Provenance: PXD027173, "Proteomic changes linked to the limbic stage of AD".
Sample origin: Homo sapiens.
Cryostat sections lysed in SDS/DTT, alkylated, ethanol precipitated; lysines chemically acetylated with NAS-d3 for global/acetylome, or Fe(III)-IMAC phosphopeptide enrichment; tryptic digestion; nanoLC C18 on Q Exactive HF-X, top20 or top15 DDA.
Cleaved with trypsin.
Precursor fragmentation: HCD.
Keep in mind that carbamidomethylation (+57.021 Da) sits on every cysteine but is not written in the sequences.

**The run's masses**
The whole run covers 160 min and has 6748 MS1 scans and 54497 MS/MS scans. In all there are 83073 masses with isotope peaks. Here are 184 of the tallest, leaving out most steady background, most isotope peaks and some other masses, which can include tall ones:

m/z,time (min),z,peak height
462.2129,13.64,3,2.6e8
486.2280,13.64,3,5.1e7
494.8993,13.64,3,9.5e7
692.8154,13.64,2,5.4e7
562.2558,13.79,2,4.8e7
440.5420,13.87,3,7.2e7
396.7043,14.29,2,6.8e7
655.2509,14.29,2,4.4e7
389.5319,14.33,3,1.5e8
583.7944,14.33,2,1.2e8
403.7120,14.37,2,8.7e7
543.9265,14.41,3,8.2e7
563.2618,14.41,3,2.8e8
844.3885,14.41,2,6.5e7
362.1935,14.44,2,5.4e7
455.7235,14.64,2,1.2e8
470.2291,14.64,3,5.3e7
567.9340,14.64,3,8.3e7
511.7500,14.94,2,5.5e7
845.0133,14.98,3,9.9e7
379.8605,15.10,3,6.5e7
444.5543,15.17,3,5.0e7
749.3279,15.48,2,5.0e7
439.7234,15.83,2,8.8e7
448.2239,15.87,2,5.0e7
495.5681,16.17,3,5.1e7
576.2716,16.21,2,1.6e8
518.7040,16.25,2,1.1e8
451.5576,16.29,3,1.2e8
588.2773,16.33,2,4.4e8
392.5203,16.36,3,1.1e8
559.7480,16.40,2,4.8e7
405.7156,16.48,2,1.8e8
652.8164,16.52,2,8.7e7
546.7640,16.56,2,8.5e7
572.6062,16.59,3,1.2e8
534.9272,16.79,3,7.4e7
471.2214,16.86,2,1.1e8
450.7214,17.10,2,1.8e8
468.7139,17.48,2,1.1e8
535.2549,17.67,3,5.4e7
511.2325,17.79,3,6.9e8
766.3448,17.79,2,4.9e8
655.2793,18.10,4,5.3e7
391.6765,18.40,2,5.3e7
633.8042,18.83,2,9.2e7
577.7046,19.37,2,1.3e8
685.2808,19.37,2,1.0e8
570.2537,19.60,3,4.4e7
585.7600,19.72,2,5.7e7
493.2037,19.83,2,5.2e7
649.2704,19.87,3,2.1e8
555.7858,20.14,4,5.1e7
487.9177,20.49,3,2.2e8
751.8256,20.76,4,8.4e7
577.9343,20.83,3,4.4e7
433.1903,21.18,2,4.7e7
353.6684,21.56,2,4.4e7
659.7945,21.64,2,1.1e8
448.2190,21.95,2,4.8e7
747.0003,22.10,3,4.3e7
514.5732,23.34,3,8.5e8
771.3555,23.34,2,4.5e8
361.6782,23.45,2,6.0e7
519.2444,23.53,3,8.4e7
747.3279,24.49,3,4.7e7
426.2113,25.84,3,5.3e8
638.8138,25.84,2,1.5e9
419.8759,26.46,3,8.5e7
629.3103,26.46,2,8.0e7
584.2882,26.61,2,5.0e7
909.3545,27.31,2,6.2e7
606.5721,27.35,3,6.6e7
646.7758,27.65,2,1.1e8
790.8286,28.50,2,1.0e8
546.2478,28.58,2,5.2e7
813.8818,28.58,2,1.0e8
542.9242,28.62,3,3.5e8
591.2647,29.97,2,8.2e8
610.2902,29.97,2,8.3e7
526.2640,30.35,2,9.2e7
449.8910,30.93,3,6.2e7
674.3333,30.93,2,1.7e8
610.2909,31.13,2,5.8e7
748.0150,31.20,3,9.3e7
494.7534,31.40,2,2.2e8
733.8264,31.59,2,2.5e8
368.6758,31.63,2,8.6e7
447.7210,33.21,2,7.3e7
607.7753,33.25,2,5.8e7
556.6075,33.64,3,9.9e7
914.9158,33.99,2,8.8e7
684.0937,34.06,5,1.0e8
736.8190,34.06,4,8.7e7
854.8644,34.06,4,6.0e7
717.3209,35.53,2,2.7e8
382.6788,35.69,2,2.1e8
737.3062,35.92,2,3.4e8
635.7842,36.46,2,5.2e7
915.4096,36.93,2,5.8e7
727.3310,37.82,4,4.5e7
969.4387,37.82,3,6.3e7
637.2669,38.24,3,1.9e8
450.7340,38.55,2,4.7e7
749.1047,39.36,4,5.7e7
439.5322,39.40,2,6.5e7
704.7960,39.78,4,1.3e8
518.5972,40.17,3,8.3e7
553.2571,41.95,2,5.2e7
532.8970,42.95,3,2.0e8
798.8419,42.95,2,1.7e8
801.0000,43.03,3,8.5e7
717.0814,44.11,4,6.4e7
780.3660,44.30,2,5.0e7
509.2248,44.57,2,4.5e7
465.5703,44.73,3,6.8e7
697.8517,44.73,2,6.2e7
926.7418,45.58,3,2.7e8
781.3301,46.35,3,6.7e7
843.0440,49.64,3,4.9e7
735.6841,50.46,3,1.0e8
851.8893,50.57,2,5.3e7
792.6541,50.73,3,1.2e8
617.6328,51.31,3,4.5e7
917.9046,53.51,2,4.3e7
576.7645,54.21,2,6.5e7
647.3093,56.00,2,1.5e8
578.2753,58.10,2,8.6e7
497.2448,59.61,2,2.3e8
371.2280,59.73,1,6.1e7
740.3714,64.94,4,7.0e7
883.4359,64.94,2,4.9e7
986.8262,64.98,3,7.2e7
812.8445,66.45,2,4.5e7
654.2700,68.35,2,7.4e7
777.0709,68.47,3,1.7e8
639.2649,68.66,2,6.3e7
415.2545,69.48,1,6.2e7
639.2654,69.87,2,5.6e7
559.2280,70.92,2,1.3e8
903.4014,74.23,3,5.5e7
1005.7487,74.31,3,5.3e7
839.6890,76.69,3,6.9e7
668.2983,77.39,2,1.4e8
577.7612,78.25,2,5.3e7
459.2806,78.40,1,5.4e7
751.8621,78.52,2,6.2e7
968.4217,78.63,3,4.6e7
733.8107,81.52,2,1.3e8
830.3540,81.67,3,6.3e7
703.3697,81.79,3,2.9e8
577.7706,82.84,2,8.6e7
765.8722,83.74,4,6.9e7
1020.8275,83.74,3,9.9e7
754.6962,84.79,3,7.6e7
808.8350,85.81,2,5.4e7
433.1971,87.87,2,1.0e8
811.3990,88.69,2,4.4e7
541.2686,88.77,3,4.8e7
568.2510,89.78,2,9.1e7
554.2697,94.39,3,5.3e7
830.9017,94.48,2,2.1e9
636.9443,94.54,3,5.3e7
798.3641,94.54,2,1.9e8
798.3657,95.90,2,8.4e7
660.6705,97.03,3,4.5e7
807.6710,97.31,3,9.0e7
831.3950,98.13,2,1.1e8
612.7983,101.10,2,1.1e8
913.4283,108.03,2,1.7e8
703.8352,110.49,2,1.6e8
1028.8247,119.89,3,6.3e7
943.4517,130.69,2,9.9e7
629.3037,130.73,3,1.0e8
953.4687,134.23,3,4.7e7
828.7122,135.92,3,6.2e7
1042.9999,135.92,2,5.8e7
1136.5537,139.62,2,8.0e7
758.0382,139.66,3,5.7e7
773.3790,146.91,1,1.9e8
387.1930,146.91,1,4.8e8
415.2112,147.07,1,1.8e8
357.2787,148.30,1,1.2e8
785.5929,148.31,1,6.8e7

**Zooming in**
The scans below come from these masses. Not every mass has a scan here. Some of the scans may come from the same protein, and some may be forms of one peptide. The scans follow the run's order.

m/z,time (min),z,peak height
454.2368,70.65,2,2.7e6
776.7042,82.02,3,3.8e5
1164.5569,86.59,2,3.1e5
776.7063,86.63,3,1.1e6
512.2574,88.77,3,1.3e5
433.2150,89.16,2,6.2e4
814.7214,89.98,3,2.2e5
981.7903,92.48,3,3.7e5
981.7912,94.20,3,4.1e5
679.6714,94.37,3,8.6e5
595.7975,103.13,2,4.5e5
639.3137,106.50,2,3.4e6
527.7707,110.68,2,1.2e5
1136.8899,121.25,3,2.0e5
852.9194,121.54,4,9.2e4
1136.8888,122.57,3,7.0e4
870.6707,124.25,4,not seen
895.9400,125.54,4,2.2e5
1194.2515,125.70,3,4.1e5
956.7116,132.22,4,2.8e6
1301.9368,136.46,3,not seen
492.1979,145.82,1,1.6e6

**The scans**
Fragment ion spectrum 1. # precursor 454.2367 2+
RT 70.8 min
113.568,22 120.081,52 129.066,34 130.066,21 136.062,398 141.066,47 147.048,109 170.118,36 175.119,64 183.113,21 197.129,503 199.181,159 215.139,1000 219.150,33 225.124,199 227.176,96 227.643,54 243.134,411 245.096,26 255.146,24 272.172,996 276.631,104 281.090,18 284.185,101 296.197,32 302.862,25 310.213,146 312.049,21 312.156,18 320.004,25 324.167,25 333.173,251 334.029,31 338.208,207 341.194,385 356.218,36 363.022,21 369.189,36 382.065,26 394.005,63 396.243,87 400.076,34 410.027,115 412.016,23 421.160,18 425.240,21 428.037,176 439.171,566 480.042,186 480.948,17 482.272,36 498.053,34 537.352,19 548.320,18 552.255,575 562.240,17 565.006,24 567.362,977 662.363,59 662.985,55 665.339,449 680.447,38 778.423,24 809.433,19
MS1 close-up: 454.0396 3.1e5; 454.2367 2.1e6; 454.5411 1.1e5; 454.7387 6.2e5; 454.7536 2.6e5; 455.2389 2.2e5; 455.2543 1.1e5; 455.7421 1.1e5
Peak labels:
a(2)	215.139
y(2)	272.172
y(5)-H3PO4	567.362
y(4)	552.255
y(3)	439.171
y(5)	665.339
b(2)	243.134
y(3)-H3PO4	341.194
y(5)++	333.173
b(3)-H2O	338.208
b(2)-H2O	225.124
internal LI-CO	199.181
y(4)++	276.631
y(5)-H3PO4++	284.185
internal LI	227.176
y(1)	175.119
y(4)-H3PO4++	227.643
y(6)-H3PO4	680.447
b(3)	356.218
y(5)-H2O++	324.167
y(6)	778.423
y(2)-NH3	255.146
y(3)-H2O	421.160
internal LS(+79.97)	281.090
Leading candidate: ELILS(+79.97)PR (prob. 99%)
From: Stathmin (STMN1, P16949)

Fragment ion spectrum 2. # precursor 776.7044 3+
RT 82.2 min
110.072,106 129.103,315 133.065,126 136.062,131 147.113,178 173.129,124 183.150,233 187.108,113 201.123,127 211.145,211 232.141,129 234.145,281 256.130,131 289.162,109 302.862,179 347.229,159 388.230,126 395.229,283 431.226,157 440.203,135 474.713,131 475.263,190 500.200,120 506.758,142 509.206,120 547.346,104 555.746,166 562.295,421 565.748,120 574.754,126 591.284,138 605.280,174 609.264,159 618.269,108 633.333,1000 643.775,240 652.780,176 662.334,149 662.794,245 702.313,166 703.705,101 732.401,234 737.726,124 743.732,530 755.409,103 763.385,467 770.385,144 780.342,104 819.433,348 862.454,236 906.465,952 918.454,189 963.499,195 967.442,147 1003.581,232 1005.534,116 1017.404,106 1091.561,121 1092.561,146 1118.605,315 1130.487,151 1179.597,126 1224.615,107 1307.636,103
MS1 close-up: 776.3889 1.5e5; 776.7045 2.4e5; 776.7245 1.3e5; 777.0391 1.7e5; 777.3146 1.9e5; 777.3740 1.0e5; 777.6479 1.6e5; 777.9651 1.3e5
Peak labels:
y(7)	763.385
y(1)-H2O	129.103
b(4)	395.229
y(2)	234.145
y(8)	862.454
a(2)	183.150
b(2)	211.145
y(9)	963.499
y(18)-H3PO4++	918.454
y(1)	147.113
y(6)	662.334
y(18)++	967.442
y(10) isotope	1092.561
internal PAS	256.130
y(10)	1091.561
y(12)	1307.636
b(8)-H3PO4	755.409
Leading candidate: LPPSPPPS(+79.97)PASEQTVTVEEASK (prob. 98%)
From: a variant or close relative of Microtubule-associated protein 2 (MAP2, P11137)

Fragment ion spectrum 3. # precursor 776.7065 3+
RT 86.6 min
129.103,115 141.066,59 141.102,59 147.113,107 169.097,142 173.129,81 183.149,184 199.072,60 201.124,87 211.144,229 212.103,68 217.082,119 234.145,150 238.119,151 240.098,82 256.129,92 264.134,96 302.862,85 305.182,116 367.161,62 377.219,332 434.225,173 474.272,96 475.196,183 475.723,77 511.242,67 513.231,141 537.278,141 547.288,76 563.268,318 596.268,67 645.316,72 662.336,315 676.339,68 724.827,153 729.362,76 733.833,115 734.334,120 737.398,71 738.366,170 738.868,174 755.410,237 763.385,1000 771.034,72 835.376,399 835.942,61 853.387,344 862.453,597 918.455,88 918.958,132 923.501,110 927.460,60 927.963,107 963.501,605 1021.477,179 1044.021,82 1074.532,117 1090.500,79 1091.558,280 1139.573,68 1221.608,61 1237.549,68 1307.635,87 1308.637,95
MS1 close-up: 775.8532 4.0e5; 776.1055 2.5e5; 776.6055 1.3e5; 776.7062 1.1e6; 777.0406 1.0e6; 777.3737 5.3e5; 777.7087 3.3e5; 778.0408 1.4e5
Same precursor as scan 2, but 4 min later. A modification may sit on another residue here, which would move the fragments between the two sites. Shared peaks include that scan's y(1), y(2), y(6), y(7), y(8), y(9), y(10) and y(12).
Peak labels:
y(7)	763.385
y(9)	963.501
y(8)	862.453
b(8)-H2O	835.376
b(8)	853.387
b(4)-H3PO4	377.219
y(5)	563.268
y(6)	662.336
y(10)	1091.558
b(8)-H3PO4	755.410
b(2)	211.144
a(2)	183.149
b(4)	475.196
b(10)	1021.477
y(14)++ isotope	738.868
y(4)	434.225
y(14)++	738.366
internal SPA-H2O	238.119
y(2)	234.145
internal PA	169.097
internal PASEQ	513.231
y(10)-H2O++	537.278
y(18)-H2O++ isotope	918.958
internal SE	217.082
y(10)-NH3	1074.532
y(3)	305.182
y(1)-H2O	129.103
b(10)-H3PO4	923.501
y(18)++ isotope	927.963
y(1)	147.113
b(5)-H3PO4	474.272
y(12) isotope	1308.637
internal SPA	256.129
y(18)-H2O++	918.455
y(12)	1307.635
internal TV	201.124
internal TV-CO	173.129
b(11)-H2O	1090.500
internal PPPSPA	547.288
y(14)-H2O++	729.362
parent-NH3+++	771.034
y(6)-NH3	645.316
b(12)	1237.549
b(12)-H3PO4	1139.573
y(18)++	927.460
internal SE-H2O	199.072
internal PA-CO	141.102
Leading candidate: LPPS(+79.97)PPPSPASEQTVTVEEASK (prob. 95%)
From: a variant or close relative of Microtubule-associated protein 2 (MAP2, P11137)

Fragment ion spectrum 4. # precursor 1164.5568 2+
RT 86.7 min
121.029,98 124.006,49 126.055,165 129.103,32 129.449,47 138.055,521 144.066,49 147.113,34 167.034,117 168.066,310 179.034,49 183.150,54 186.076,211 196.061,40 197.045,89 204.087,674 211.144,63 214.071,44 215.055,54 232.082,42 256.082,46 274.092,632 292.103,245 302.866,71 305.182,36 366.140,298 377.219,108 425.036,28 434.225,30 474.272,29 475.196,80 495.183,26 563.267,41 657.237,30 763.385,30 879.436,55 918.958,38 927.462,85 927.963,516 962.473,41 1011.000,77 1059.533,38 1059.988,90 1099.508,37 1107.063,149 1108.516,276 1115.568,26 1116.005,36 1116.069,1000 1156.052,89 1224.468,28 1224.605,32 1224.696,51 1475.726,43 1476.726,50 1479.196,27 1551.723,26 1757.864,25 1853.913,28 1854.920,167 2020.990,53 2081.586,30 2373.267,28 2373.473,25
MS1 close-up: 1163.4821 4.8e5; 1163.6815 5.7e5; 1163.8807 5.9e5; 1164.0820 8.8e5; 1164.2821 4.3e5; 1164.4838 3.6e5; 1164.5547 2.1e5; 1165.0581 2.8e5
The same neutral mass as scan 3, in a different charge state and at about the same time. The peaks in common include that scan's b(2), b(4), y(1), y(3), y(4), y(5), y(7) and y(18)++.
Peak labels:
b(11)	1108.516
b(4)-H3PO4	377.219
parent-NH3++	1156.052
y(18)++	927.462
b(4)	475.196
b(2)	211.144
a(2)	183.150
y(14) isotope	1476.726
y(14)	1475.726
y(5)	563.267
y(21)-NH3++	1099.508
y(3)	305.182
y(1)	147.113
y(1)-H2O	129.103
y(7)	763.385
y(4)	434.225
b(5)-H3PO4	474.272
y(18)	1853.913
parent-H3PO4++	1115.568
Leading candidate: LPPS(+79.97)PPPSPASEQTVTVEEASK (prob. 90%)
From: a variant or close relative of Microtubule-associated protein 2 (MAP2, P11137)

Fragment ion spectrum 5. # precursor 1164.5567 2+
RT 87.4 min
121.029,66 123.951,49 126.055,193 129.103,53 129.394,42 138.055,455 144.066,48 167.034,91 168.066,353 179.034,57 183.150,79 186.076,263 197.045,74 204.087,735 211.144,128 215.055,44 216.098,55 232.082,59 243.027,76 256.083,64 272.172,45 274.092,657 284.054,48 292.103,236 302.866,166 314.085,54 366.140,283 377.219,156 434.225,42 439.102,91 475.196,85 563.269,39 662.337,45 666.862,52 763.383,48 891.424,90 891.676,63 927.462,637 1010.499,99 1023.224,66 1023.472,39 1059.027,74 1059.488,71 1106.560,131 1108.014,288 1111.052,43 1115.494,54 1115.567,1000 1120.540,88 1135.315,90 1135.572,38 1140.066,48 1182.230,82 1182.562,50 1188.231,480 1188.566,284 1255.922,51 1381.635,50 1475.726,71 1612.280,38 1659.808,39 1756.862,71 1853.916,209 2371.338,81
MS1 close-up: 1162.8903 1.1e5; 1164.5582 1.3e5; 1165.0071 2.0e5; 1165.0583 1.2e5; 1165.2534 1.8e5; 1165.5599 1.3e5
The same precursor as scan 4. Shared peaks include that scan's b(2), b(4), y(4), y(5), y(7), y(14), y(18) and y(18)++.
Peak labels:
parent-H3PO4++	1115.567
y(18)++	927.462
y(21)++	1108.014
y(18)	1853.916
b(4)-H3PO4	377.219
b(2)	211.144
y(20)-H3PO4++	1010.499
b(4)	475.196
a(2)	183.150
y(21)-H3PO4++	1059.027
y(17)	1756.862
y(14)	1475.726
y(20)++	1059.488
y(1)-H2O	129.103
y(7)	763.383
y(6)	662.337
y(4)	434.225
y(5)	563.269
y(16)	1659.808
Leading candidate: LPPS(+79.97)PPPSPASEQTVTVEEASK (prob. 90%)
From: a variant or close relative of Microtubule-associated protein 2 (MAP2, P11137)

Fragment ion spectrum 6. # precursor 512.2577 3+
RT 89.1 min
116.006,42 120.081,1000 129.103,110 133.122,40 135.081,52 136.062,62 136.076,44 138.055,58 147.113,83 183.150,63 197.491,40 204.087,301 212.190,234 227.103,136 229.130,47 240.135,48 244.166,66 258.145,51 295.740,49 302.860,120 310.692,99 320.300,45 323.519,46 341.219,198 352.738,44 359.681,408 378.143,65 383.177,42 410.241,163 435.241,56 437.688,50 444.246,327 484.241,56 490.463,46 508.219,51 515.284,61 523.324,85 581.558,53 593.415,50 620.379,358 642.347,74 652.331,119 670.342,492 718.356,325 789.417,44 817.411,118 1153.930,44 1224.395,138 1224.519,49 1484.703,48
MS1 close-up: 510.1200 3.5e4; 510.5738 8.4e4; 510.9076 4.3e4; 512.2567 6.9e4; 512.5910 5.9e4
Peak labels:
imm F	120.081
b(6)	670.342
y(6)++	359.681
y(6)-H3PO4	620.379
b(4)	444.246
y(6)	718.356
y(3)	341.219
y(4)-H3PO4	410.241
internal PE	227.103
b(6)-H2O	652.331
b(7)	817.411
y(1)-H2O	129.103
y(6)-H3PO4++	310.692
y(5)-H3PO4	523.324
y(1)	147.113
a(6)	642.347
y(2)	244.166
internal PLS(+79.97)	378.143
b(2)	258.145
y(4)	508.219
b(2)-H2O	240.135
a(7)	789.417
Leading candidate: KESVPEFPLS(+79.97)PPK (prob. 99%)
From: Stathmin (STMN1, P16949)

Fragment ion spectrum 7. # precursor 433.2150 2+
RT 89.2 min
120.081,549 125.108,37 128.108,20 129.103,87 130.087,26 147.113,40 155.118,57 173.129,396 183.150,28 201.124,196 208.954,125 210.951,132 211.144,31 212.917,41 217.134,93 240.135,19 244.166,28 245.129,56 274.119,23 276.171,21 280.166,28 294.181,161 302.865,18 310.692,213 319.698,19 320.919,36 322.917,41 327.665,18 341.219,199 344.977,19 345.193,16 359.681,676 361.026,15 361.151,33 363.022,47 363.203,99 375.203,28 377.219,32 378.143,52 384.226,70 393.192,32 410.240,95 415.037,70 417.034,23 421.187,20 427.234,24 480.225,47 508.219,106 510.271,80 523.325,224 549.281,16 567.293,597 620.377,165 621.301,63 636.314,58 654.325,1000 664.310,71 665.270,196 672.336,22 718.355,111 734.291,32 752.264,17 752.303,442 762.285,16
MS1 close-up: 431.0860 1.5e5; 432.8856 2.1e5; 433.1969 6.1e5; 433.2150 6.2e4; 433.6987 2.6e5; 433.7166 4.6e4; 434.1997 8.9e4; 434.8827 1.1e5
Against scan 6, the neutral mass is about 669.34 Da lighter. Shared peaks include that scan's y(1), y(2), y(3), y(4), y(6) and y(6)++.
Peak labels:
y(6)++	359.681
imm F	120.081
y(5)-H3PO4	523.325
y(6)-H3PO4++	310.692
y(3)	341.219
y(6)-H3PO4	620.377
y(6)	718.355
y(4)	508.219
y(4)-H3PO4	410.240
a(2)	217.134
y(1)-H2O	129.103
parent-H3PO4++	384.226
y(5)	621.301
b(2)	245.129
internal PLS(+79.97)	378.143
y(1)	147.113
y(2)	244.166
y(1)-NH3	130.087
b(4)-H3PO4	427.234
Leading candidate: FPLS(+79.97)PPK (prob. 99%)
From: Stathmin (STMN1, P16949)

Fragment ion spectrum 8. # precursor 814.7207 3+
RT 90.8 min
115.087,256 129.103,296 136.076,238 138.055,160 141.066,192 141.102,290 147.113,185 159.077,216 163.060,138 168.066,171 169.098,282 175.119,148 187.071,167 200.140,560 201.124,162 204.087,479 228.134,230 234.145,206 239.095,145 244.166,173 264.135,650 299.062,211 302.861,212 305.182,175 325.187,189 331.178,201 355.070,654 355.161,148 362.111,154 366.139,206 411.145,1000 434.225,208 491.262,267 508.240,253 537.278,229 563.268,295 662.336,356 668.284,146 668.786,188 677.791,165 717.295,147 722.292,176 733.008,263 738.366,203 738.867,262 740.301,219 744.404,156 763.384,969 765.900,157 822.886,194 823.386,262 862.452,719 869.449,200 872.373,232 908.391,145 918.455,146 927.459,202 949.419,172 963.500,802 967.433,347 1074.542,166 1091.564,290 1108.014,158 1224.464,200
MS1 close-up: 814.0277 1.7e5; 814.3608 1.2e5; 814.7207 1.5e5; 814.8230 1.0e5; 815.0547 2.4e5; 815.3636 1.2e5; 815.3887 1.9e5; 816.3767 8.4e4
Compared with scan 4, this peptide measures about 114.04 Da heavier. Recurring here: scan 4's y(1), y(3), y(4), y(5), y(7) and y(18)++. Moved by the same mass: that scan's b(2) to 325.187 (b(3) here).
Peak labels:
y(7)	763.384
y(9)	963.500
y(8)	862.452
a(2)	200.140
y(6)	662.336
b(9)	967.433
y(1)-H2O	129.103
y(5)	563.268
internal PA-CO	141.102
y(10)	1091.564
internal PA	169.098
b(5)-H3PO4	491.262
y(14)++ isotope	738.867
b(2)	228.134
y(10)-H2O++	537.278
internal AS	159.077
y(4)	434.225
y(2)	234.145
y(14)++	738.366
y(18)++	927.459
b(9)-H3PO4	869.449
internal AS-H2O	141.066
b(3)	325.187
y(1)	147.113
y(3)	305.182
b(9)-H2O	949.419
y(10)-NH3	1074.542
internal TV	201.124
y(21)++	1108.014
internal PPS(+79.97)	362.111
b(6)-H2O	668.284
y(18)-H2O++	918.455
Leading candidate: NLPPS(+79.97)PPPSPASEQTVTVEEASK (prob. 90%); NLPPSPPPS(+79.97)PASEQTVTVEEASK (prob. 5%)
From: a variant or close relative of Microtubule-associated protein 2 (MAP2, P11137)

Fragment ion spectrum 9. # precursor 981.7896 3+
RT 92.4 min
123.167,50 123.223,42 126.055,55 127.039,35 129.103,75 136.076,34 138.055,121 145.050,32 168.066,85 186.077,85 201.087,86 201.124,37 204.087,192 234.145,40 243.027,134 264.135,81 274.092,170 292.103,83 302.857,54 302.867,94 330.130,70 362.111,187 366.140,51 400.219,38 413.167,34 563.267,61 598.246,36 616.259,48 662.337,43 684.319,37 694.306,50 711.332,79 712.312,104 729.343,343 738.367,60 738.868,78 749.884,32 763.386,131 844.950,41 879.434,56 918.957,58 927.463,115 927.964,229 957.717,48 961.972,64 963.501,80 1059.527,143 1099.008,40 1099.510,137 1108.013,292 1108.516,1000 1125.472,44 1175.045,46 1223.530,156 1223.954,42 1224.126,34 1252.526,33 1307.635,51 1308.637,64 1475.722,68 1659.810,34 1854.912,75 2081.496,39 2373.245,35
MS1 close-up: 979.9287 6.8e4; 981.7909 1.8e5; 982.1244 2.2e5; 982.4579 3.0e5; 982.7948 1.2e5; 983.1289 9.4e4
Compared with scan 8, the neutral mass is about 501.21 Da heavier. Shared peaks include that scan's y(2), y(5), y(6), y(7), y(9), y(14)++, y(18)++ and y(21)++. Moved by the same mass: scan 8's b(2) to 729.343 (b(7) here).
Peak labels:
b(7)	729.343
y(21)++	1108.013
y(18)++ isotope	927.964
internal PPS(+79.97)	362.111
y(21)-NH3++	1099.510
y(7)	763.386
y(18)++	927.463
b(7)-NH3	712.312
b(2)	201.087
y(9)	963.501
b(7)-H2O	711.332
y(14)++ isotope	738.868
y(1)-H2O	129.103
b(3)	330.130
y(14)	1475.722
y(19)-H3PO4++	961.972
y(12) isotope	1308.637
y(5)	563.267
y(14)++	738.367
y(18)-NH3++	918.957
y(12)	1307.635
b(6)	616.259
y(6)	662.337
y(21)-H2O++	1099.008
y(2)	234.145
internal TANL	400.219
b(6)-H2O	598.246
b(4)-H2O	413.167
y(16)	1659.810
Leading candidate: AEETANLPPS(+79.97)PPPSPASEQTVTVEEASK (prob. 99%)
From: a variant or close relative of Microtubule-associated protein 2 (MAP2, P11137)

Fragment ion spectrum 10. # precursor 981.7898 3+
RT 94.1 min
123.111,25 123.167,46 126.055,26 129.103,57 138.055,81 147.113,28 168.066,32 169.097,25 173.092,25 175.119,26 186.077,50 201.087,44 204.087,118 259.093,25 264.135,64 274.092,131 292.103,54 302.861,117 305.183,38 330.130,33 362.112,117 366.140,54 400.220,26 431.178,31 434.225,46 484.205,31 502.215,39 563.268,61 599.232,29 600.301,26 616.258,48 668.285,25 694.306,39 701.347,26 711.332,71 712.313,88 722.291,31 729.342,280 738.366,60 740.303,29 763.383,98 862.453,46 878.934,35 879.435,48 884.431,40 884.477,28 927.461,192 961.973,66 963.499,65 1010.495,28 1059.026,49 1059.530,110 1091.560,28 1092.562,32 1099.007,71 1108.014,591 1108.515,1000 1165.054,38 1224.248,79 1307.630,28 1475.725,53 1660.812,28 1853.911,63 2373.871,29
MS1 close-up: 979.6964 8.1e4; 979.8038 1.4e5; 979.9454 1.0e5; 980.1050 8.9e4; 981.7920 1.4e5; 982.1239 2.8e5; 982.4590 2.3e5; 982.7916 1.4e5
The same precursor as scan 9, but 2 min later. The peaks in common include scan 9's y(5), y(7), y(9), y(12), y(14), y(14)++, y(18)++ and y(21)++.
Peak labels:
y(21)++ isotope	1108.515
y(21)++	1108.014
b(7)	729.342
y(18)++	927.461
internal PPS(+79.97)	362.112
y(21)-H3PO4++ isotope	1059.530
y(7)	763.383
b(7)-NH3	712.313
b(7)-H2O	711.332
y(21)-H2O++	1099.007
y(19)-H3PO4++	961.973
y(9)	963.499
y(18)	1853.911
y(5)	563.268
y(14)++	738.366
y(1)-H2O	129.103
y(14)	1475.725
y(21)-H3PO4++	1059.026
y(17)++ isotope	879.435
b(6)	616.258
y(8)	862.453
y(4)	434.225
b(2)	201.087
b(5)	502.215
y(3)	305.183
y(17)++	878.934
b(3)	330.130
y(10) isotope	1092.562
b(5)-H2O	484.205
b(4)	431.178
b(6)-NH3	599.232
y(20)-H3PO4++	1010.495
y(12)	1307.630
y(10)	1091.560
y(1)	147.113
a(7)	701.347
internal TANL	400.220
internal EE	259.093
a(2)	173.092
internal PA	169.097
Leading candidate: AEETANLPPS(+79.97)PPPSPASEQTVTVEEASK (prob. 99%)
From: a variant or close relative of Microtubule-associated protein 2 (MAP2, P11137)

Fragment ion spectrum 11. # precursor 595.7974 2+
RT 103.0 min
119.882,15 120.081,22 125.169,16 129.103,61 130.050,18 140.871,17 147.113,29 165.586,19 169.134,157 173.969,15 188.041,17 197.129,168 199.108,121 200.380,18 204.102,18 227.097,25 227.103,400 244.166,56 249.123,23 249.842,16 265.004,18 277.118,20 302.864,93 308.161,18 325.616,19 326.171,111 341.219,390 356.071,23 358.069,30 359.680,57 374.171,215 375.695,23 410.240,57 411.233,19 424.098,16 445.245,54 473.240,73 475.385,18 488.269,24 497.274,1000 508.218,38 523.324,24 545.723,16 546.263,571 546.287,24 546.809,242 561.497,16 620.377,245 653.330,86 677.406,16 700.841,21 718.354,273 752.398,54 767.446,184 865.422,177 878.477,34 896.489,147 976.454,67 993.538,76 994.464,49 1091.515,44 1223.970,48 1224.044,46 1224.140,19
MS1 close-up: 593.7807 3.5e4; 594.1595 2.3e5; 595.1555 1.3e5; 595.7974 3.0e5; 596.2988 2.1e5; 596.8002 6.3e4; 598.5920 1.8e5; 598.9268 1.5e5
Compared with scan 7, this peptide measures about 325.16 Da heavier. Recurring here: that scan's y(1), y(2), y(3), y(4), y(6) and y(6)++.
Peak labels:
y(9)-H3PO4++	497.274
y(9)++	546.263
internal PE	227.103
y(3)	341.219
y(6)	718.354
y(6)-H3PO4	620.377
parent-H3PO4++	546.809
internal PEF	374.171
y(7)-H3PO4	767.446
y(7)	865.422
b(2)	197.129
a(2)	169.134
y(8)-H3PO4	896.489
internal PE-CO	199.108
b(3)	326.171
y(9)-H3PO4	993.538
b(4)	473.240
y(8)-H2O	976.454
y(1)-H2O	129.103
y(4)-H3PO4	410.240
y(6)++	359.680
y(2)	244.166
b(7)-H3PO4	752.398
a(4)	445.245
y(8)	994.464
y(9)	1091.515
y(4)	508.218
y(1)	147.113
y(5)-H3PO4	523.324
internal EF-CO	249.123
imm F	120.081
internal EF	277.118
b(3)-H2O	308.161
Leading candidate: VPEFPLS(+79.97)PPK (prob. 99%)
From: Stathmin (STMN1, P16949)

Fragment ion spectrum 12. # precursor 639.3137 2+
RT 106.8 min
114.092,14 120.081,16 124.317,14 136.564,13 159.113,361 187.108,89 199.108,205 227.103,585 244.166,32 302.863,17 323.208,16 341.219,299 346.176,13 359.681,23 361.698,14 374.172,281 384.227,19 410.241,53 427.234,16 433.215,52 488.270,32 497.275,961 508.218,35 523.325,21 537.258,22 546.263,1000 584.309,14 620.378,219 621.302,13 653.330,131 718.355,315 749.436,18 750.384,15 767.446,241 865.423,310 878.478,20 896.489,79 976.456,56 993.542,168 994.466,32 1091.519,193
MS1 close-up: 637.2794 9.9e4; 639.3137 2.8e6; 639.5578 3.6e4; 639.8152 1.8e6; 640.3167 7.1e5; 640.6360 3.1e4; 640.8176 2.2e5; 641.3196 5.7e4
Relative to scan 11, this peptide measures about 87.03 Da heavier. Shared peaks include that scan's y(3), y(4), y(6), y(6)++, y(7), y(8), y(9) and y(9)++.
Peak labels:
y(9)++	546.263
y(9)-H3PO4++	497.275
internal PE	227.103
a(2)	159.113
y(6)	718.355
y(7)	865.423
y(3)	341.219
internal PEF	374.172
y(7)-H3PO4	767.446
y(6)-H3PO4	620.378
internal PE-CO	199.108
y(9)	1091.519
y(9)-H3PO4	993.542
b(2)	187.108
y(8)-H3PO4	896.489
y(8)-H2O	976.456
y(4)-H3PO4	410.241
y(7)++	433.215
y(4)	508.218
y(8)	994.466
y(2)	244.166
y(6)++	359.681
y(9)-H2O++	537.258
y(5)-H3PO4	523.325
y(7)-H3PO4++	384.227
y(3)-H2O	323.208
imm F	120.081
internal PEFPL	584.309
y(5)	621.302
Leading candidate: SVPEFPLS(+79.97)PPK (prob. 99%)
From: Stathmin (STMN1, P16949)

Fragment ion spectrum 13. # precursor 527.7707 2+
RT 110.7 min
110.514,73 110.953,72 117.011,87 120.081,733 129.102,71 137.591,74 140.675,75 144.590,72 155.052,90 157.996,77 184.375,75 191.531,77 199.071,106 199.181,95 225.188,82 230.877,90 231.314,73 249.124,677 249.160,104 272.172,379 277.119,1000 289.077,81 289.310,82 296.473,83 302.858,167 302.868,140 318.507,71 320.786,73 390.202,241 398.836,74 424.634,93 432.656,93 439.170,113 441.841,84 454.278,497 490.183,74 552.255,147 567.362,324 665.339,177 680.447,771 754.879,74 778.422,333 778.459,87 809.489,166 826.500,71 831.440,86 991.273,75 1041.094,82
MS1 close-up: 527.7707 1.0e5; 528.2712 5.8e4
Compared with scan 1, this peptide measures about 147.07 Da heavier. Shared peaks include that scan's y(2), y(3), y(4), y(5) and y(6). Shifted by that mass: scan 1's b(2) to 390.202 (b(3) here).
Peak labels:
b(2)	277.119
y(6)-H3PO4	680.447
imm F	120.081
a(2)	249.124
y(4)-H3PO4	454.278
y(2)	272.172
y(6)	778.422
y(5)-H3PO4	567.362
b(3)	390.202
y(5)	665.339
y(7)-H3PO4	809.489
y(4)	552.255
y(3)	439.170
Leading candidate: FELILS(+79.97)PR (prob. 99%)
From: Stathmin (STMN1, P16949)

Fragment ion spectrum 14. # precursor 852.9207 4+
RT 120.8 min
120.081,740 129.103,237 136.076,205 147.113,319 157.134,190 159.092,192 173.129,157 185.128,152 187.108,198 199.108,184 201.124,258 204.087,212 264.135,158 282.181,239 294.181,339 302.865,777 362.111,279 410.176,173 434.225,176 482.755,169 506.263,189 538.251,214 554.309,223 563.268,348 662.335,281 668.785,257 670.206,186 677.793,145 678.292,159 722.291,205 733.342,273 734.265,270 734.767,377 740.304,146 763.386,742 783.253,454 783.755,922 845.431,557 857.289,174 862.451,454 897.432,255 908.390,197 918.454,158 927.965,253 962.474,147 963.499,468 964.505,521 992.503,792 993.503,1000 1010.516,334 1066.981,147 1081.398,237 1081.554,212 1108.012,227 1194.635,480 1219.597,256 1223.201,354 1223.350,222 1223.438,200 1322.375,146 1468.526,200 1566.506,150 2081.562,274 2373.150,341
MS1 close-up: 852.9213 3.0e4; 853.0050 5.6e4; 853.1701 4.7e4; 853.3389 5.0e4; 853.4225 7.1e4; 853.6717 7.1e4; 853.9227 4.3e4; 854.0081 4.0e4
Against scan 10, the neutral mass is about 465.31 Da heavier. Shared peaks include that scan's y(1), y(4), y(5), y(7), y(8), y(9) and y(21)++. Moved by the same mass: that scan's b(6) to 1081.554 (b(11) here), b(7) to 1194.635 (b(12) here).
Peak labels:
y(7)	763.386
y(8)-NH3	845.431
y(9) isotope	964.505
b(12)	1194.635
y(9)	963.499
y(8)	862.451
y(5)	563.268
y(1)	147.113
y(6)	662.335
internal PPS(+79.97)	362.111
b(3)	282.181
y(1)-H2O	129.103
y(21)++	1108.012
b(11)	1081.554
a(2)	157.134
y(4)	434.225
y(18)-H3PO4++	918.454
b(2)	185.128
Leading candidate: ALPLAAEETANLPPSPPPS(+79.97)PASEQTVTVEEASK (prob. 60%); ALPLAAEETANLPPSPPPSPAS(+79.97)EQTVTVEEASK (prob. 15%); ALPLAAEETANLPPS(+79.97)PPPSPASEQTVTVEEASK (prob. 15%)
From: a variant or close relative of Microtubule-associated protein 2 (MAP2, P11137)

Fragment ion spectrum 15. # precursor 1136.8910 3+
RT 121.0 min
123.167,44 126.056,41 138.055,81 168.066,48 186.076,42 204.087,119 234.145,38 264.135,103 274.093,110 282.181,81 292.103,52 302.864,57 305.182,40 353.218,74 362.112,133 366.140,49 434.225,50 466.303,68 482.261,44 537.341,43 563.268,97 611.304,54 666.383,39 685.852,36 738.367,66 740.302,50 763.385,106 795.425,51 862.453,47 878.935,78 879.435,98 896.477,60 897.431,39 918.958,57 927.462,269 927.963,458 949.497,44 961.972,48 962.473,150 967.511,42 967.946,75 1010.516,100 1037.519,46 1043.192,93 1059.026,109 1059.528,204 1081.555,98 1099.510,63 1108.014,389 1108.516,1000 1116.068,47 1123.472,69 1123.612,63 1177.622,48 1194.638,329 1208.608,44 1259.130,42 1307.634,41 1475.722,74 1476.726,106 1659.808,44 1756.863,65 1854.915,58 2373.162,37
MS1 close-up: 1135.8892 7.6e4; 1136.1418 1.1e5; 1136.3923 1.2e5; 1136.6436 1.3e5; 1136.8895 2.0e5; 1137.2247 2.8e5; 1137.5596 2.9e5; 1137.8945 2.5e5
Compared with scan 10, the neutral mass is about 465.30 Da heavier. Shared peaks include scan 10's y(7), y(8), y(12), y(14), y(14)++, y(17)++, y(18)++ and y(21)++. Shifted by that mass: scan 10's b(2) to 666.383 (b(7) here), b(3) to 795.425 (b(8) here), b(4) to 896.477 (b(9) here), b(5) to 967.511 (b(10) here), b(6) to 1081.555 (b(11) here).
Peak labels:
y(21)++ isotope	1108.516
y(18)++ isotope	927.963
y(21)++	1108.014
b(12)	1194.638
y(18)++	927.462
y(21)-H3PO4++ isotope	1059.528
internal PPS(+79.97)	362.112
y(21)-H3PO4++	1059.026
y(7)	763.385
y(14) isotope	1476.726
y(17)++ isotope	879.435
b(11)	1081.555
y(5)	563.268
b(3)	282.181
y(17)++	878.935
internal PLAA	353.218
y(14)	1475.722
b(5)	466.303
y(14)++	738.367
y(17)	1756.863
y(21)-NH3++	1099.510
b(9)	896.477
internal PLAAEE	611.304
b(8)	795.425
y(4)	434.225
y(19)-H3PO4++	961.972
b(12)-NH3	1177.622
y(8)	862.453
y(16)	1659.808
internal PLAAE	482.261
b(10)-H2O	949.497
b(6)	537.341
b(10)	967.511
y(12)	1307.634
y(3)	305.182
b(7)	666.383
y(2)	234.145
Leading candidate: ALPLAAEETANLPPS(+79.97)PPPSPASEQTVTVEEASK (prob. 99%)
From: a variant or close relative of Microtubule-associated protein 2 (MAP2, P11137)

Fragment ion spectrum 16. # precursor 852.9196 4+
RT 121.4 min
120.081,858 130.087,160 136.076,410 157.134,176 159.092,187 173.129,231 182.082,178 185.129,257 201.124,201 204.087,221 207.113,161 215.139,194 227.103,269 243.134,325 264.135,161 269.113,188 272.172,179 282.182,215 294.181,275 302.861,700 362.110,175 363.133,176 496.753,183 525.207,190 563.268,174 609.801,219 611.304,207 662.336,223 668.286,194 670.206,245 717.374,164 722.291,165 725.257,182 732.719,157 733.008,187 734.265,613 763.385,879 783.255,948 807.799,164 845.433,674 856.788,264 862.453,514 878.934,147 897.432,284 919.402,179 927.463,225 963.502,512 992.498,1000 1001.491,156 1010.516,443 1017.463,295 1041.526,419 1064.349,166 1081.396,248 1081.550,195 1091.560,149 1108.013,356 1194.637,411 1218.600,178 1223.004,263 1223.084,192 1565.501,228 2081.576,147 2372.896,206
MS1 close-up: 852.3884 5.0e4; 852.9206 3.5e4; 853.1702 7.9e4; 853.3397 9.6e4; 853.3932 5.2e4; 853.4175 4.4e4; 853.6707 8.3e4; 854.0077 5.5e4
Same neutral mass as scan 15, in a different charge state and at about the same time. The peaks in common include scan 15's b(11), b(12), y(5), y(7), y(8), y(17)++, y(18)++ and y(21)++.
Peak labels:
y(7)	763.385
y(8)-NH3	845.433
y(8)	862.453
y(9)	963.502
b(12)	1194.637
y(21)++	1108.013
b(2)	185.129
y(18)++	927.463
y(6)	662.336
b(3)	282.182
internal PLAAEE	611.304
b(11)	1081.550
a(2)	157.134
internal PPS(+79.97)	362.110
y(5)	563.268
y(1)-NH3	130.087
y(10)	1091.560
y(17)++	878.934
Leading candidate: ALPLAAEETANLPPS(+79.97)PPPSPASEQTVTVEEASK (prob. 90%)
From: a variant or close relative of Microtubule-associated protein 2 (MAP2, P11137)

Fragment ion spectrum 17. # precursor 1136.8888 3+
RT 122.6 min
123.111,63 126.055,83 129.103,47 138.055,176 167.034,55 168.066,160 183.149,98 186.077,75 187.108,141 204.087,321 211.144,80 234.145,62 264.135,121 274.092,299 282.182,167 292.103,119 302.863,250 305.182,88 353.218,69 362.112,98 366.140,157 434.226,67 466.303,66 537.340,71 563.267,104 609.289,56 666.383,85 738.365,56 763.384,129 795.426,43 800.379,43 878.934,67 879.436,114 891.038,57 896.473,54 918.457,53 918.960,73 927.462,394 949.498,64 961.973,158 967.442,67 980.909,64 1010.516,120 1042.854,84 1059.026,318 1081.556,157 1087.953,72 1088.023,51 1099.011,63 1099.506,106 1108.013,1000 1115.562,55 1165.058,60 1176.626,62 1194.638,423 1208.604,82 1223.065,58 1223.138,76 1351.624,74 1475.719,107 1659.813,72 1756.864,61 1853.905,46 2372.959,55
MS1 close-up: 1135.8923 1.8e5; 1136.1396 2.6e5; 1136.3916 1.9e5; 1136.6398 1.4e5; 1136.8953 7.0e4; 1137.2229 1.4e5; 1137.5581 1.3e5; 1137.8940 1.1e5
The same neutral mass as scan 16, at another charge. Shared peaks include scan 16's b(3), b(11), b(12), y(5), y(7), y(17)++, y(18)++ and y(21)++.
Peak labels:
y(21)++	1108.013
b(12)	1194.638
y(18)++	927.462
y(21)-H3PO4++	1059.026
b(3)	282.182
y(19)-H3PO4++	961.973
b(11)	1081.556
y(7)	763.384
y(17)++ isotope	879.436
y(14)	1475.719
y(21)-NH3++	1099.506
y(5)	563.267
internal LP-CO	183.149
internal PPS(+79.97)	362.112
y(3)	305.182
b(7)	666.383
internal LP	211.144
y(18)-H2O++ isotope	918.960
y(16)	1659.813
b(6)	537.340
internal PLAA	353.218
y(4)	434.226
y(17)++	878.934
b(5)	466.303
b(10)-H2O	949.498
y(21)-H2O++	1099.011
y(2)	234.145
b(12)-H2O	1176.626
y(17)	1756.864
y(14)++	738.365
y(22)-H3PO4++	1115.562
b(9)	896.473
y(18)-H2O++	918.457
y(1)-H2O	129.103
y(18)	1853.905
b(8)	795.426
Leading candidate: ALPLAAEETANLPPS(+79.97)PPPSPASEQTVTVEEASK (prob. 99%)
From: a variant or close relative of Microtubule-associated protein 2 (MAP2, P11137)

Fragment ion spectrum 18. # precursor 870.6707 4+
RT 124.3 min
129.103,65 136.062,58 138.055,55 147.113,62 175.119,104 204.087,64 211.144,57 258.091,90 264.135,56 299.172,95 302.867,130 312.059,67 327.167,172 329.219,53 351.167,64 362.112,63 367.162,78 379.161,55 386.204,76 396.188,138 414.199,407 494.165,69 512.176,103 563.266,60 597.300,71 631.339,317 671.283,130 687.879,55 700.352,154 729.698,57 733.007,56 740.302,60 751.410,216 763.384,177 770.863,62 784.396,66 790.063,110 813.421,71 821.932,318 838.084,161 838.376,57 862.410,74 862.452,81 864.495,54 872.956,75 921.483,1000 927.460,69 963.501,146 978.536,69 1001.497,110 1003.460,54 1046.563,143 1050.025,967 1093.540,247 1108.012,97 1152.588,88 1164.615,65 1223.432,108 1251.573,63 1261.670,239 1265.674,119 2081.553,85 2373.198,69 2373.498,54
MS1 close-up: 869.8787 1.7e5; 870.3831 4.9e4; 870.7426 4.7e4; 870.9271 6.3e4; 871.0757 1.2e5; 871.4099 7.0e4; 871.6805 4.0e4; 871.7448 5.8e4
Against scan 15, the neutral mass is about 71.00 Da heavier. The peaks in common include scan 15's y(5), y(7), y(8), y(18)++ and y(21)++.
Peak labels:
y(7)	763.384
y(9)	963.501
b(13)	1265.674
y(21)++	1108.012
b(12)	1152.588
y(8)	862.452
y(18)++	927.460
y(1)-H2O	129.103
y(1)	147.113
y(5)	563.266
Leading candidate: AALPLAAEETANLPPS(+79.97)PPPSPASEQTVTVEEASK (prob. 55%); none of these (prob. 45%)
From: a variant or close relative of Microtubule-associated protein 2 (MAP2, P11137), if the peptide is right

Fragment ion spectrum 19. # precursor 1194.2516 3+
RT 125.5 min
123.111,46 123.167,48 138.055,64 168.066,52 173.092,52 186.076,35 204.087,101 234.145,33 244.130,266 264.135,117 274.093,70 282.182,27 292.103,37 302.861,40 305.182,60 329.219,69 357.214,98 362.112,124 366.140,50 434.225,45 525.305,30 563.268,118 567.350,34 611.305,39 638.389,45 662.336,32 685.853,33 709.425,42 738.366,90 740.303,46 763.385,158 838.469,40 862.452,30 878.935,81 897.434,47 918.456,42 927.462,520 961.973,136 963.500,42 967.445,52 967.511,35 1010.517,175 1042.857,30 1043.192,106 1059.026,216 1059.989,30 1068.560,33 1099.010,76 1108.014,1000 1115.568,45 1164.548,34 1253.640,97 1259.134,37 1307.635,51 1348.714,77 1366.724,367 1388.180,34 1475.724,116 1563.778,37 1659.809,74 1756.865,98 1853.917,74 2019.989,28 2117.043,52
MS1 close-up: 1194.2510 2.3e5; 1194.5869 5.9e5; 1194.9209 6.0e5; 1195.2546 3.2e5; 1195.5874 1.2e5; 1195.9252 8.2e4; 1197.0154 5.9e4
Relative to scan 15, this peptide measures about 172.08 Da heavier. Recurring here: that scan's y(12), y(14), y(14)++, y(16), y(17), y(17)++, y(18)++ and y(21)++. Shifted by that mass: that scan's b(5) to 638.389 (b(7) here), b(6) to 709.425 (b(8) here), b(7) to 838.469 (b(9) here), b(8) to 967.511 (b(10) here), b(9) to 1068.560 (b(11) here).
Peak labels:
y(21)++	1108.014
y(18)++	927.462
b(14)	1366.724
b(3)	244.130
y(21)-H3PO4++	1059.026
y(7)	763.385
y(19)-H3PO4++	961.973
internal PPS(+79.97)	362.112
y(5)	563.268
y(14)	1475.724
b(4)	357.214
y(17)	1756.865
b(13)	1253.640
y(14)++	738.366
y(17)++	878.935
b(14)-H2O	1348.714
y(21)-H2O++	1099.010
y(18)	1853.917
y(16)	1659.809
a(4)	329.219
y(3)	305.182
y(21)-H3PO4	2117.043
b(2)	173.092
y(12)	1307.635
y(22)-H3PO4++	1115.568
y(4)	434.225
b(7)	638.389
y(9)	963.500
b(8)	709.425
y(18)-H2O++	918.456
b(9)	838.469
internal PLAAEE	611.305
y(31)-H3PO4++	1563.778
b(10)	967.511
y(22)++	1164.548
b(6)	567.350
b(11)	1068.560
y(2)	234.145
y(6)	662.336
y(8)	862.452
y(20)-H3PO4	2019.989
internal ALP	282.182
Leading candidate: TAALPLAAEETANLPPS(+79.97)PPPSPASEQTVTVEEASK (prob. 99%)
From: a variant or close relative of Microtubule-associated protein 2 (MAP2, P11137)

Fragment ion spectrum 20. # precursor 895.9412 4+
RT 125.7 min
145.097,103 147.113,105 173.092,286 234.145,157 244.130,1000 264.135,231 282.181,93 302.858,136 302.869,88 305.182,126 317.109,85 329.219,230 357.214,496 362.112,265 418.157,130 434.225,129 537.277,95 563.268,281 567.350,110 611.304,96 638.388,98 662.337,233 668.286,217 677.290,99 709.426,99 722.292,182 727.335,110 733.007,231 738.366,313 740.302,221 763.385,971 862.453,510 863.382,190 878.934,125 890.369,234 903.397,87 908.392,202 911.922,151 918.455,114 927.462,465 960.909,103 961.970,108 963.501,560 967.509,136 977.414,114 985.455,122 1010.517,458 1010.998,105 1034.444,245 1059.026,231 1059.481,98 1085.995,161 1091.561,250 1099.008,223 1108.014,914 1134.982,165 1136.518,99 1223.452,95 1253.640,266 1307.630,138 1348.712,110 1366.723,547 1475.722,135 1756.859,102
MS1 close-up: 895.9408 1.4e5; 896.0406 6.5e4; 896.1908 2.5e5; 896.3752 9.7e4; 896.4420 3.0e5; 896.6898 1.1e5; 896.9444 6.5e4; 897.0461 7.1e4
The same neutral mass as scan 19, in a different charge state and at about the same time. The peaks in common include scan 19's y(9), y(12), y(14), y(14)++, y(17), y(17)++, y(18)++ and y(21)++.
Peak labels:
b(3)	244.130
y(7)	763.385
y(21)++	1108.014
y(9)	963.501
b(14)	1366.723
y(8)	862.453
b(4)	357.214
y(18)++	927.462
y(14)++	738.366
b(2)	173.092
y(5)	563.268
b(13)	1253.640
internal PPS(+79.97)	362.112
y(10)	1091.561
y(6)	662.337
y(21)-H3PO4++	1059.026
a(4)	329.219
y(21)-H2O++	1099.008
y(2)	234.145
y(12)	1307.630
b(10)	967.509
y(14)	1475.722
y(4)	434.225
y(3)	305.182
y(17)++	878.934
y(18)-H2O++	918.455
b(14)-H2O	1348.712
b(6)	567.350
y(19)-H3PO4++	961.970
y(1)	147.113
a(2)	145.097
y(17)	1756.859
b(8)	709.426
y(20)++	1059.481
b(7)	638.388
internal PLAAEE	611.304
y(10)-H2O++	537.277
internal ALP	282.181
Leading candidate: TAALPLAAEETANLPPS(+79.97)PPPSPASEQTVTVEEASK (prob. 99%)
From: a variant or close relative of Microtubule-associated protein 2 (MAP2, P11137)

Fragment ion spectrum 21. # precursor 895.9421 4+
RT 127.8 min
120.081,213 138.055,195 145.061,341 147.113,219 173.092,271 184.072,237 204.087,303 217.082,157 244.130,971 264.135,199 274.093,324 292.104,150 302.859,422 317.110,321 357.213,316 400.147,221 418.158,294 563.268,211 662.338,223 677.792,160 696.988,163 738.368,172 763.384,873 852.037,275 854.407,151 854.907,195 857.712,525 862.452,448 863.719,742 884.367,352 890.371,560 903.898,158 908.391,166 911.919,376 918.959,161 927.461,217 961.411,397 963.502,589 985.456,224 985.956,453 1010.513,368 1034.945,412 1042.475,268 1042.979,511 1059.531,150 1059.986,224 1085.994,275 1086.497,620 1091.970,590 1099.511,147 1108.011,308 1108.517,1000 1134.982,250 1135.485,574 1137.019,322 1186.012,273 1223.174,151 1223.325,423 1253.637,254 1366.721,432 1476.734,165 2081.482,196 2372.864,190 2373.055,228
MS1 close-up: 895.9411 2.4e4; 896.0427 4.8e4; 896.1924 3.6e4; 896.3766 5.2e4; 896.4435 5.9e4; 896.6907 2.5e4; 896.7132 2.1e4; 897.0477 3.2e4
The same precursor as scan 20, but 2 min later. Recurring here: that scan's y(5), y(6), y(7), y(8), y(9), y(14)++, y(18)++ and y(21)++.
Peak labels:
b(3)	244.130
y(7)	763.384
y(9)	963.502
y(8)	862.452
b(14)	1366.721
b(4)	357.213
y(21)++	1108.011
b(2)	173.092
b(13)	1253.637
y(6)	662.338
y(1)	147.113
y(18)++	927.461
y(5)	563.268
y(14)++	738.368
Leading candidate: TAALPLAAEETANLPPS(+79.97)PPPSPASEQTVTVEEASK (prob. 85%); none of these (prob. 15%)
From: a variant or close relative of Microtubule-associated protein 2 (MAP2, P11137)

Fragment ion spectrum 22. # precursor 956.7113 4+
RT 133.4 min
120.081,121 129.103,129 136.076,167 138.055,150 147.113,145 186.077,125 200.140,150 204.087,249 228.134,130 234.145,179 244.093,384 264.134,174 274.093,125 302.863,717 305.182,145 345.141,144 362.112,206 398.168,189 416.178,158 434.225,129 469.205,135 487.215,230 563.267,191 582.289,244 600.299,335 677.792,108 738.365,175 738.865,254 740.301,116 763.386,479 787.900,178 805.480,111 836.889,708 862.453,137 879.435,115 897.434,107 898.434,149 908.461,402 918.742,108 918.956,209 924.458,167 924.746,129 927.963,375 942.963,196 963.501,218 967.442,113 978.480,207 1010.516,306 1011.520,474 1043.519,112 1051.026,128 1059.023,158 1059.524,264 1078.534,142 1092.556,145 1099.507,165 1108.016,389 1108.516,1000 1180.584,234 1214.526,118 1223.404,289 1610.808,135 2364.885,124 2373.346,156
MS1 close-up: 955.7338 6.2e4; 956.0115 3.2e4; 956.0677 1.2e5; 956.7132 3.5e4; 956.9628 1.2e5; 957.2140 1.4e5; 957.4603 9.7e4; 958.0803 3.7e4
Against scan 21, this peptide measures about 243.08 Da heavier. Shared peaks include that scan's y(1), y(5), y(7), y(8), y(9), y(14)++ and y(21)++. Moved by the same mass: scan 21's b(2) to 416.178 (b(4) here), b(3) to 487.215 (b(5) here), b(4) to 600.299 (b(6) here).
Peak labels:
y(21)++ isotope	1108.516
y(7)	763.386
y(21)++	1108.016
b(2)	244.093
b(6)	600.299
y(21)-H3PO4++ isotope	1059.524
y(14)++ isotope	738.865
b(6)-H2O	582.289
b(5)	487.215
y(9)	963.501
internal PPS(+79.97)	362.112
y(5)	563.267
b(4)-H2O	398.168
y(2)	234.145
y(14)++	738.365
y(21)-NH3++	1099.507
b(4)	416.178
y(21)-H3PO4++	1059.023
y(1)	147.113
y(3)	305.182
b(3)	345.141
y(8)	862.453
b(5)-H2O	469.205
y(1)-H2O	129.103
y(4)	434.225
y(18)++	967.442
Leading candidate: DQTAALPLAAEETANLPPSPPPS(+79.97)PASEQTVTVEEASK (prob. 70%); DQTAALPLAAEETANLPPS(+79.97)PPPSPASEQTVTVEEASK (prob. 15%); none of these (prob. 15%)
From: a variant or close relative of Microtubule-associated protein 2 (MAP2, P11137)

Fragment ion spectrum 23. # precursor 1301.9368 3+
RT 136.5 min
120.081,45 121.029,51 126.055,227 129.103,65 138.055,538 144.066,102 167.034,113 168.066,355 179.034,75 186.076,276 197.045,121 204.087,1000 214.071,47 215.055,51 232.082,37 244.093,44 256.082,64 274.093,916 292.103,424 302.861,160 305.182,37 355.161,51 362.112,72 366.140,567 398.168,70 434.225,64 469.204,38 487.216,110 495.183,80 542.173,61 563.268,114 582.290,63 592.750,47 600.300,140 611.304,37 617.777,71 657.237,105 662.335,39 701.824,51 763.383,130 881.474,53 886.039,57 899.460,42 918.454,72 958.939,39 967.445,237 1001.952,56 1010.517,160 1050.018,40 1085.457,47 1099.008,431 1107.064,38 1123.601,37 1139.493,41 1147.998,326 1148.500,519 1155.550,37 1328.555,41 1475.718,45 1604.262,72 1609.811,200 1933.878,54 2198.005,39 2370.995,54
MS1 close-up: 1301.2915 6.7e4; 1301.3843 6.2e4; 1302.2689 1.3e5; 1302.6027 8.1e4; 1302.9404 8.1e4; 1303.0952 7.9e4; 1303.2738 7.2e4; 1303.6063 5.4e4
Peak labels:
y(21)++ isotope	1148.500
y(21)-H3PO4++	1099.008
y(21)++	1147.998
y(18)++	967.445
b(16)	1609.811
b(6)	600.300
y(7)	763.383
y(5)	563.268
b(5)	487.216
y(18)-H3PO4++	918.454
internal PPS(+79.97)	362.112
b(4)-H2O	398.168
y(1)-H2O	129.103
y(4)	434.225
b(6)-H2O	582.290
y(19)-H3PO4++	1001.952
y(18)	1933.878
b(9)	881.474
y(14)	1475.718
b(2)	244.093
y(21)-NH3++	1139.493
y(18)-NH3++	958.939
y(6)	662.335
b(5)-H2O	469.204
internal PLAAEE	611.304
y(3)	305.182
y(22)-H3PO4++	1155.550
Leading candidate: DQTAALPLAAEETANLPPS(+79.97)PPPS(+79.97)PASEQTVTVEEASK (prob. 50%); DQTAALPLAAEETANLPPS(+79.97)PPPSPASEQT(+79.97)VTVEEASK (prob. 30%); DQTAALPLAAEETANLPPS(+79.97)PPPSPAS(+79.97)EQTVTVEEASK (prob. 10%)
From: a variant or close relative of Microtubule-associated protein 2 (MAP2, P11137)

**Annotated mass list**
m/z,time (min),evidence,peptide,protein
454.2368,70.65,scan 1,ELILS(+79.97)PR,STMN1
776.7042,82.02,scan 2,LPPSPPPS(+79.97)PASEQTVTVEEASK,a variant or close relative of MAP2
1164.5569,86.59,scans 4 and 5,LPPS(+79.97)PPPSPASEQTVTVEEASK,a variant or close relative of MAP2
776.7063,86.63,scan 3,LPPS(+79.97)PPPSPASEQTVTVEEASK,a variant or close relative of MAP2
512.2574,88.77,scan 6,KESVPEFPLS(+79.97)PPK,STMN1
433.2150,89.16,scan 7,FPLS(+79.97)PPK,STMN1
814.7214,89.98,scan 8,NLPPS(+79.97)PPPSPASEQTVTVEEASK (site uncertain),a variant or close relative of MAP2
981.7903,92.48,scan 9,AEETANLPPS(+79.97)PPPSPASEQTVTVEEASK,a variant or close relative of MAP2
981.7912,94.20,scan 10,AEETANLPPS(+79.97)PPPSPASEQTVTVEEASK,a variant or close relative of MAP2
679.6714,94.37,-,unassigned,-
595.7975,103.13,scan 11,VPEFPLS(+79.97)PPK,STMN1
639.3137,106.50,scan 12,SVPEFPLS(+79.97)PPK,STMN1
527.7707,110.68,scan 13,FELILS(+79.97)PR,STMN1
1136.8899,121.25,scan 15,ALPLAAEETANLPPS(+79.97)PPPSPASEQTVTVEEASK,a variant or close relative of MAP2
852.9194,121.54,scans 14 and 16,ALPLAAEETANLPPS(+79.97)PPPSPASEQTVTVEEASK,a variant or close relative of MAP2
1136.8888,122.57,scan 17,ALPLAAEETANLPPS(+79.97)PPPSPASEQTVTVEEASK,a variant or close relative of MAP2
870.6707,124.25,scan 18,AALPLAAEETANLPPS(+79.97)PPPSPASEQTVTVEEASK (uncertain),"a variant or close relative of MAP2, if the peptide is right"
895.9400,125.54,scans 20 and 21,TAALPLAAEETANLPPS(+79.97)PPPSPASEQTVTVEEASK,a variant or close relative of MAP2
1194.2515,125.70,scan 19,TAALPLAAEETANLPPS(+79.97)PPPSPASEQTVTVEEASK,a variant or close relative of MAP2
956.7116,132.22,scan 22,DQTAALPLAAEETANLPPSPPPS(+79.97)PASEQTVTVEEASK (site uncertain),a variant or close relative of MAP2
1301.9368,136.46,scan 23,DQTAALPLAAEETANLPPS(+79.97)PPPS(+79.97)PASEQTVTVEEASK (site uncertain),a variant or close relative of MAP2
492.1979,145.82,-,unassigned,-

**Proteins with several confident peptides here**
- Scans 1, 6, 7, 11, 12 and 13: 6 peptides of Stathmin (STMN1, P16949). These scans cover residues 20-27 and 29-41 of its 149 residues.
- Scans 2, 3, 4, 5, 8, 9, 10, 14, 15, 16, 17, 19, 20, 21, 22 and 23: 6 peptides of Microtubule-associated protein 2 (MAP2, P11137) or of its close relatives. Scan 18 may belong here too.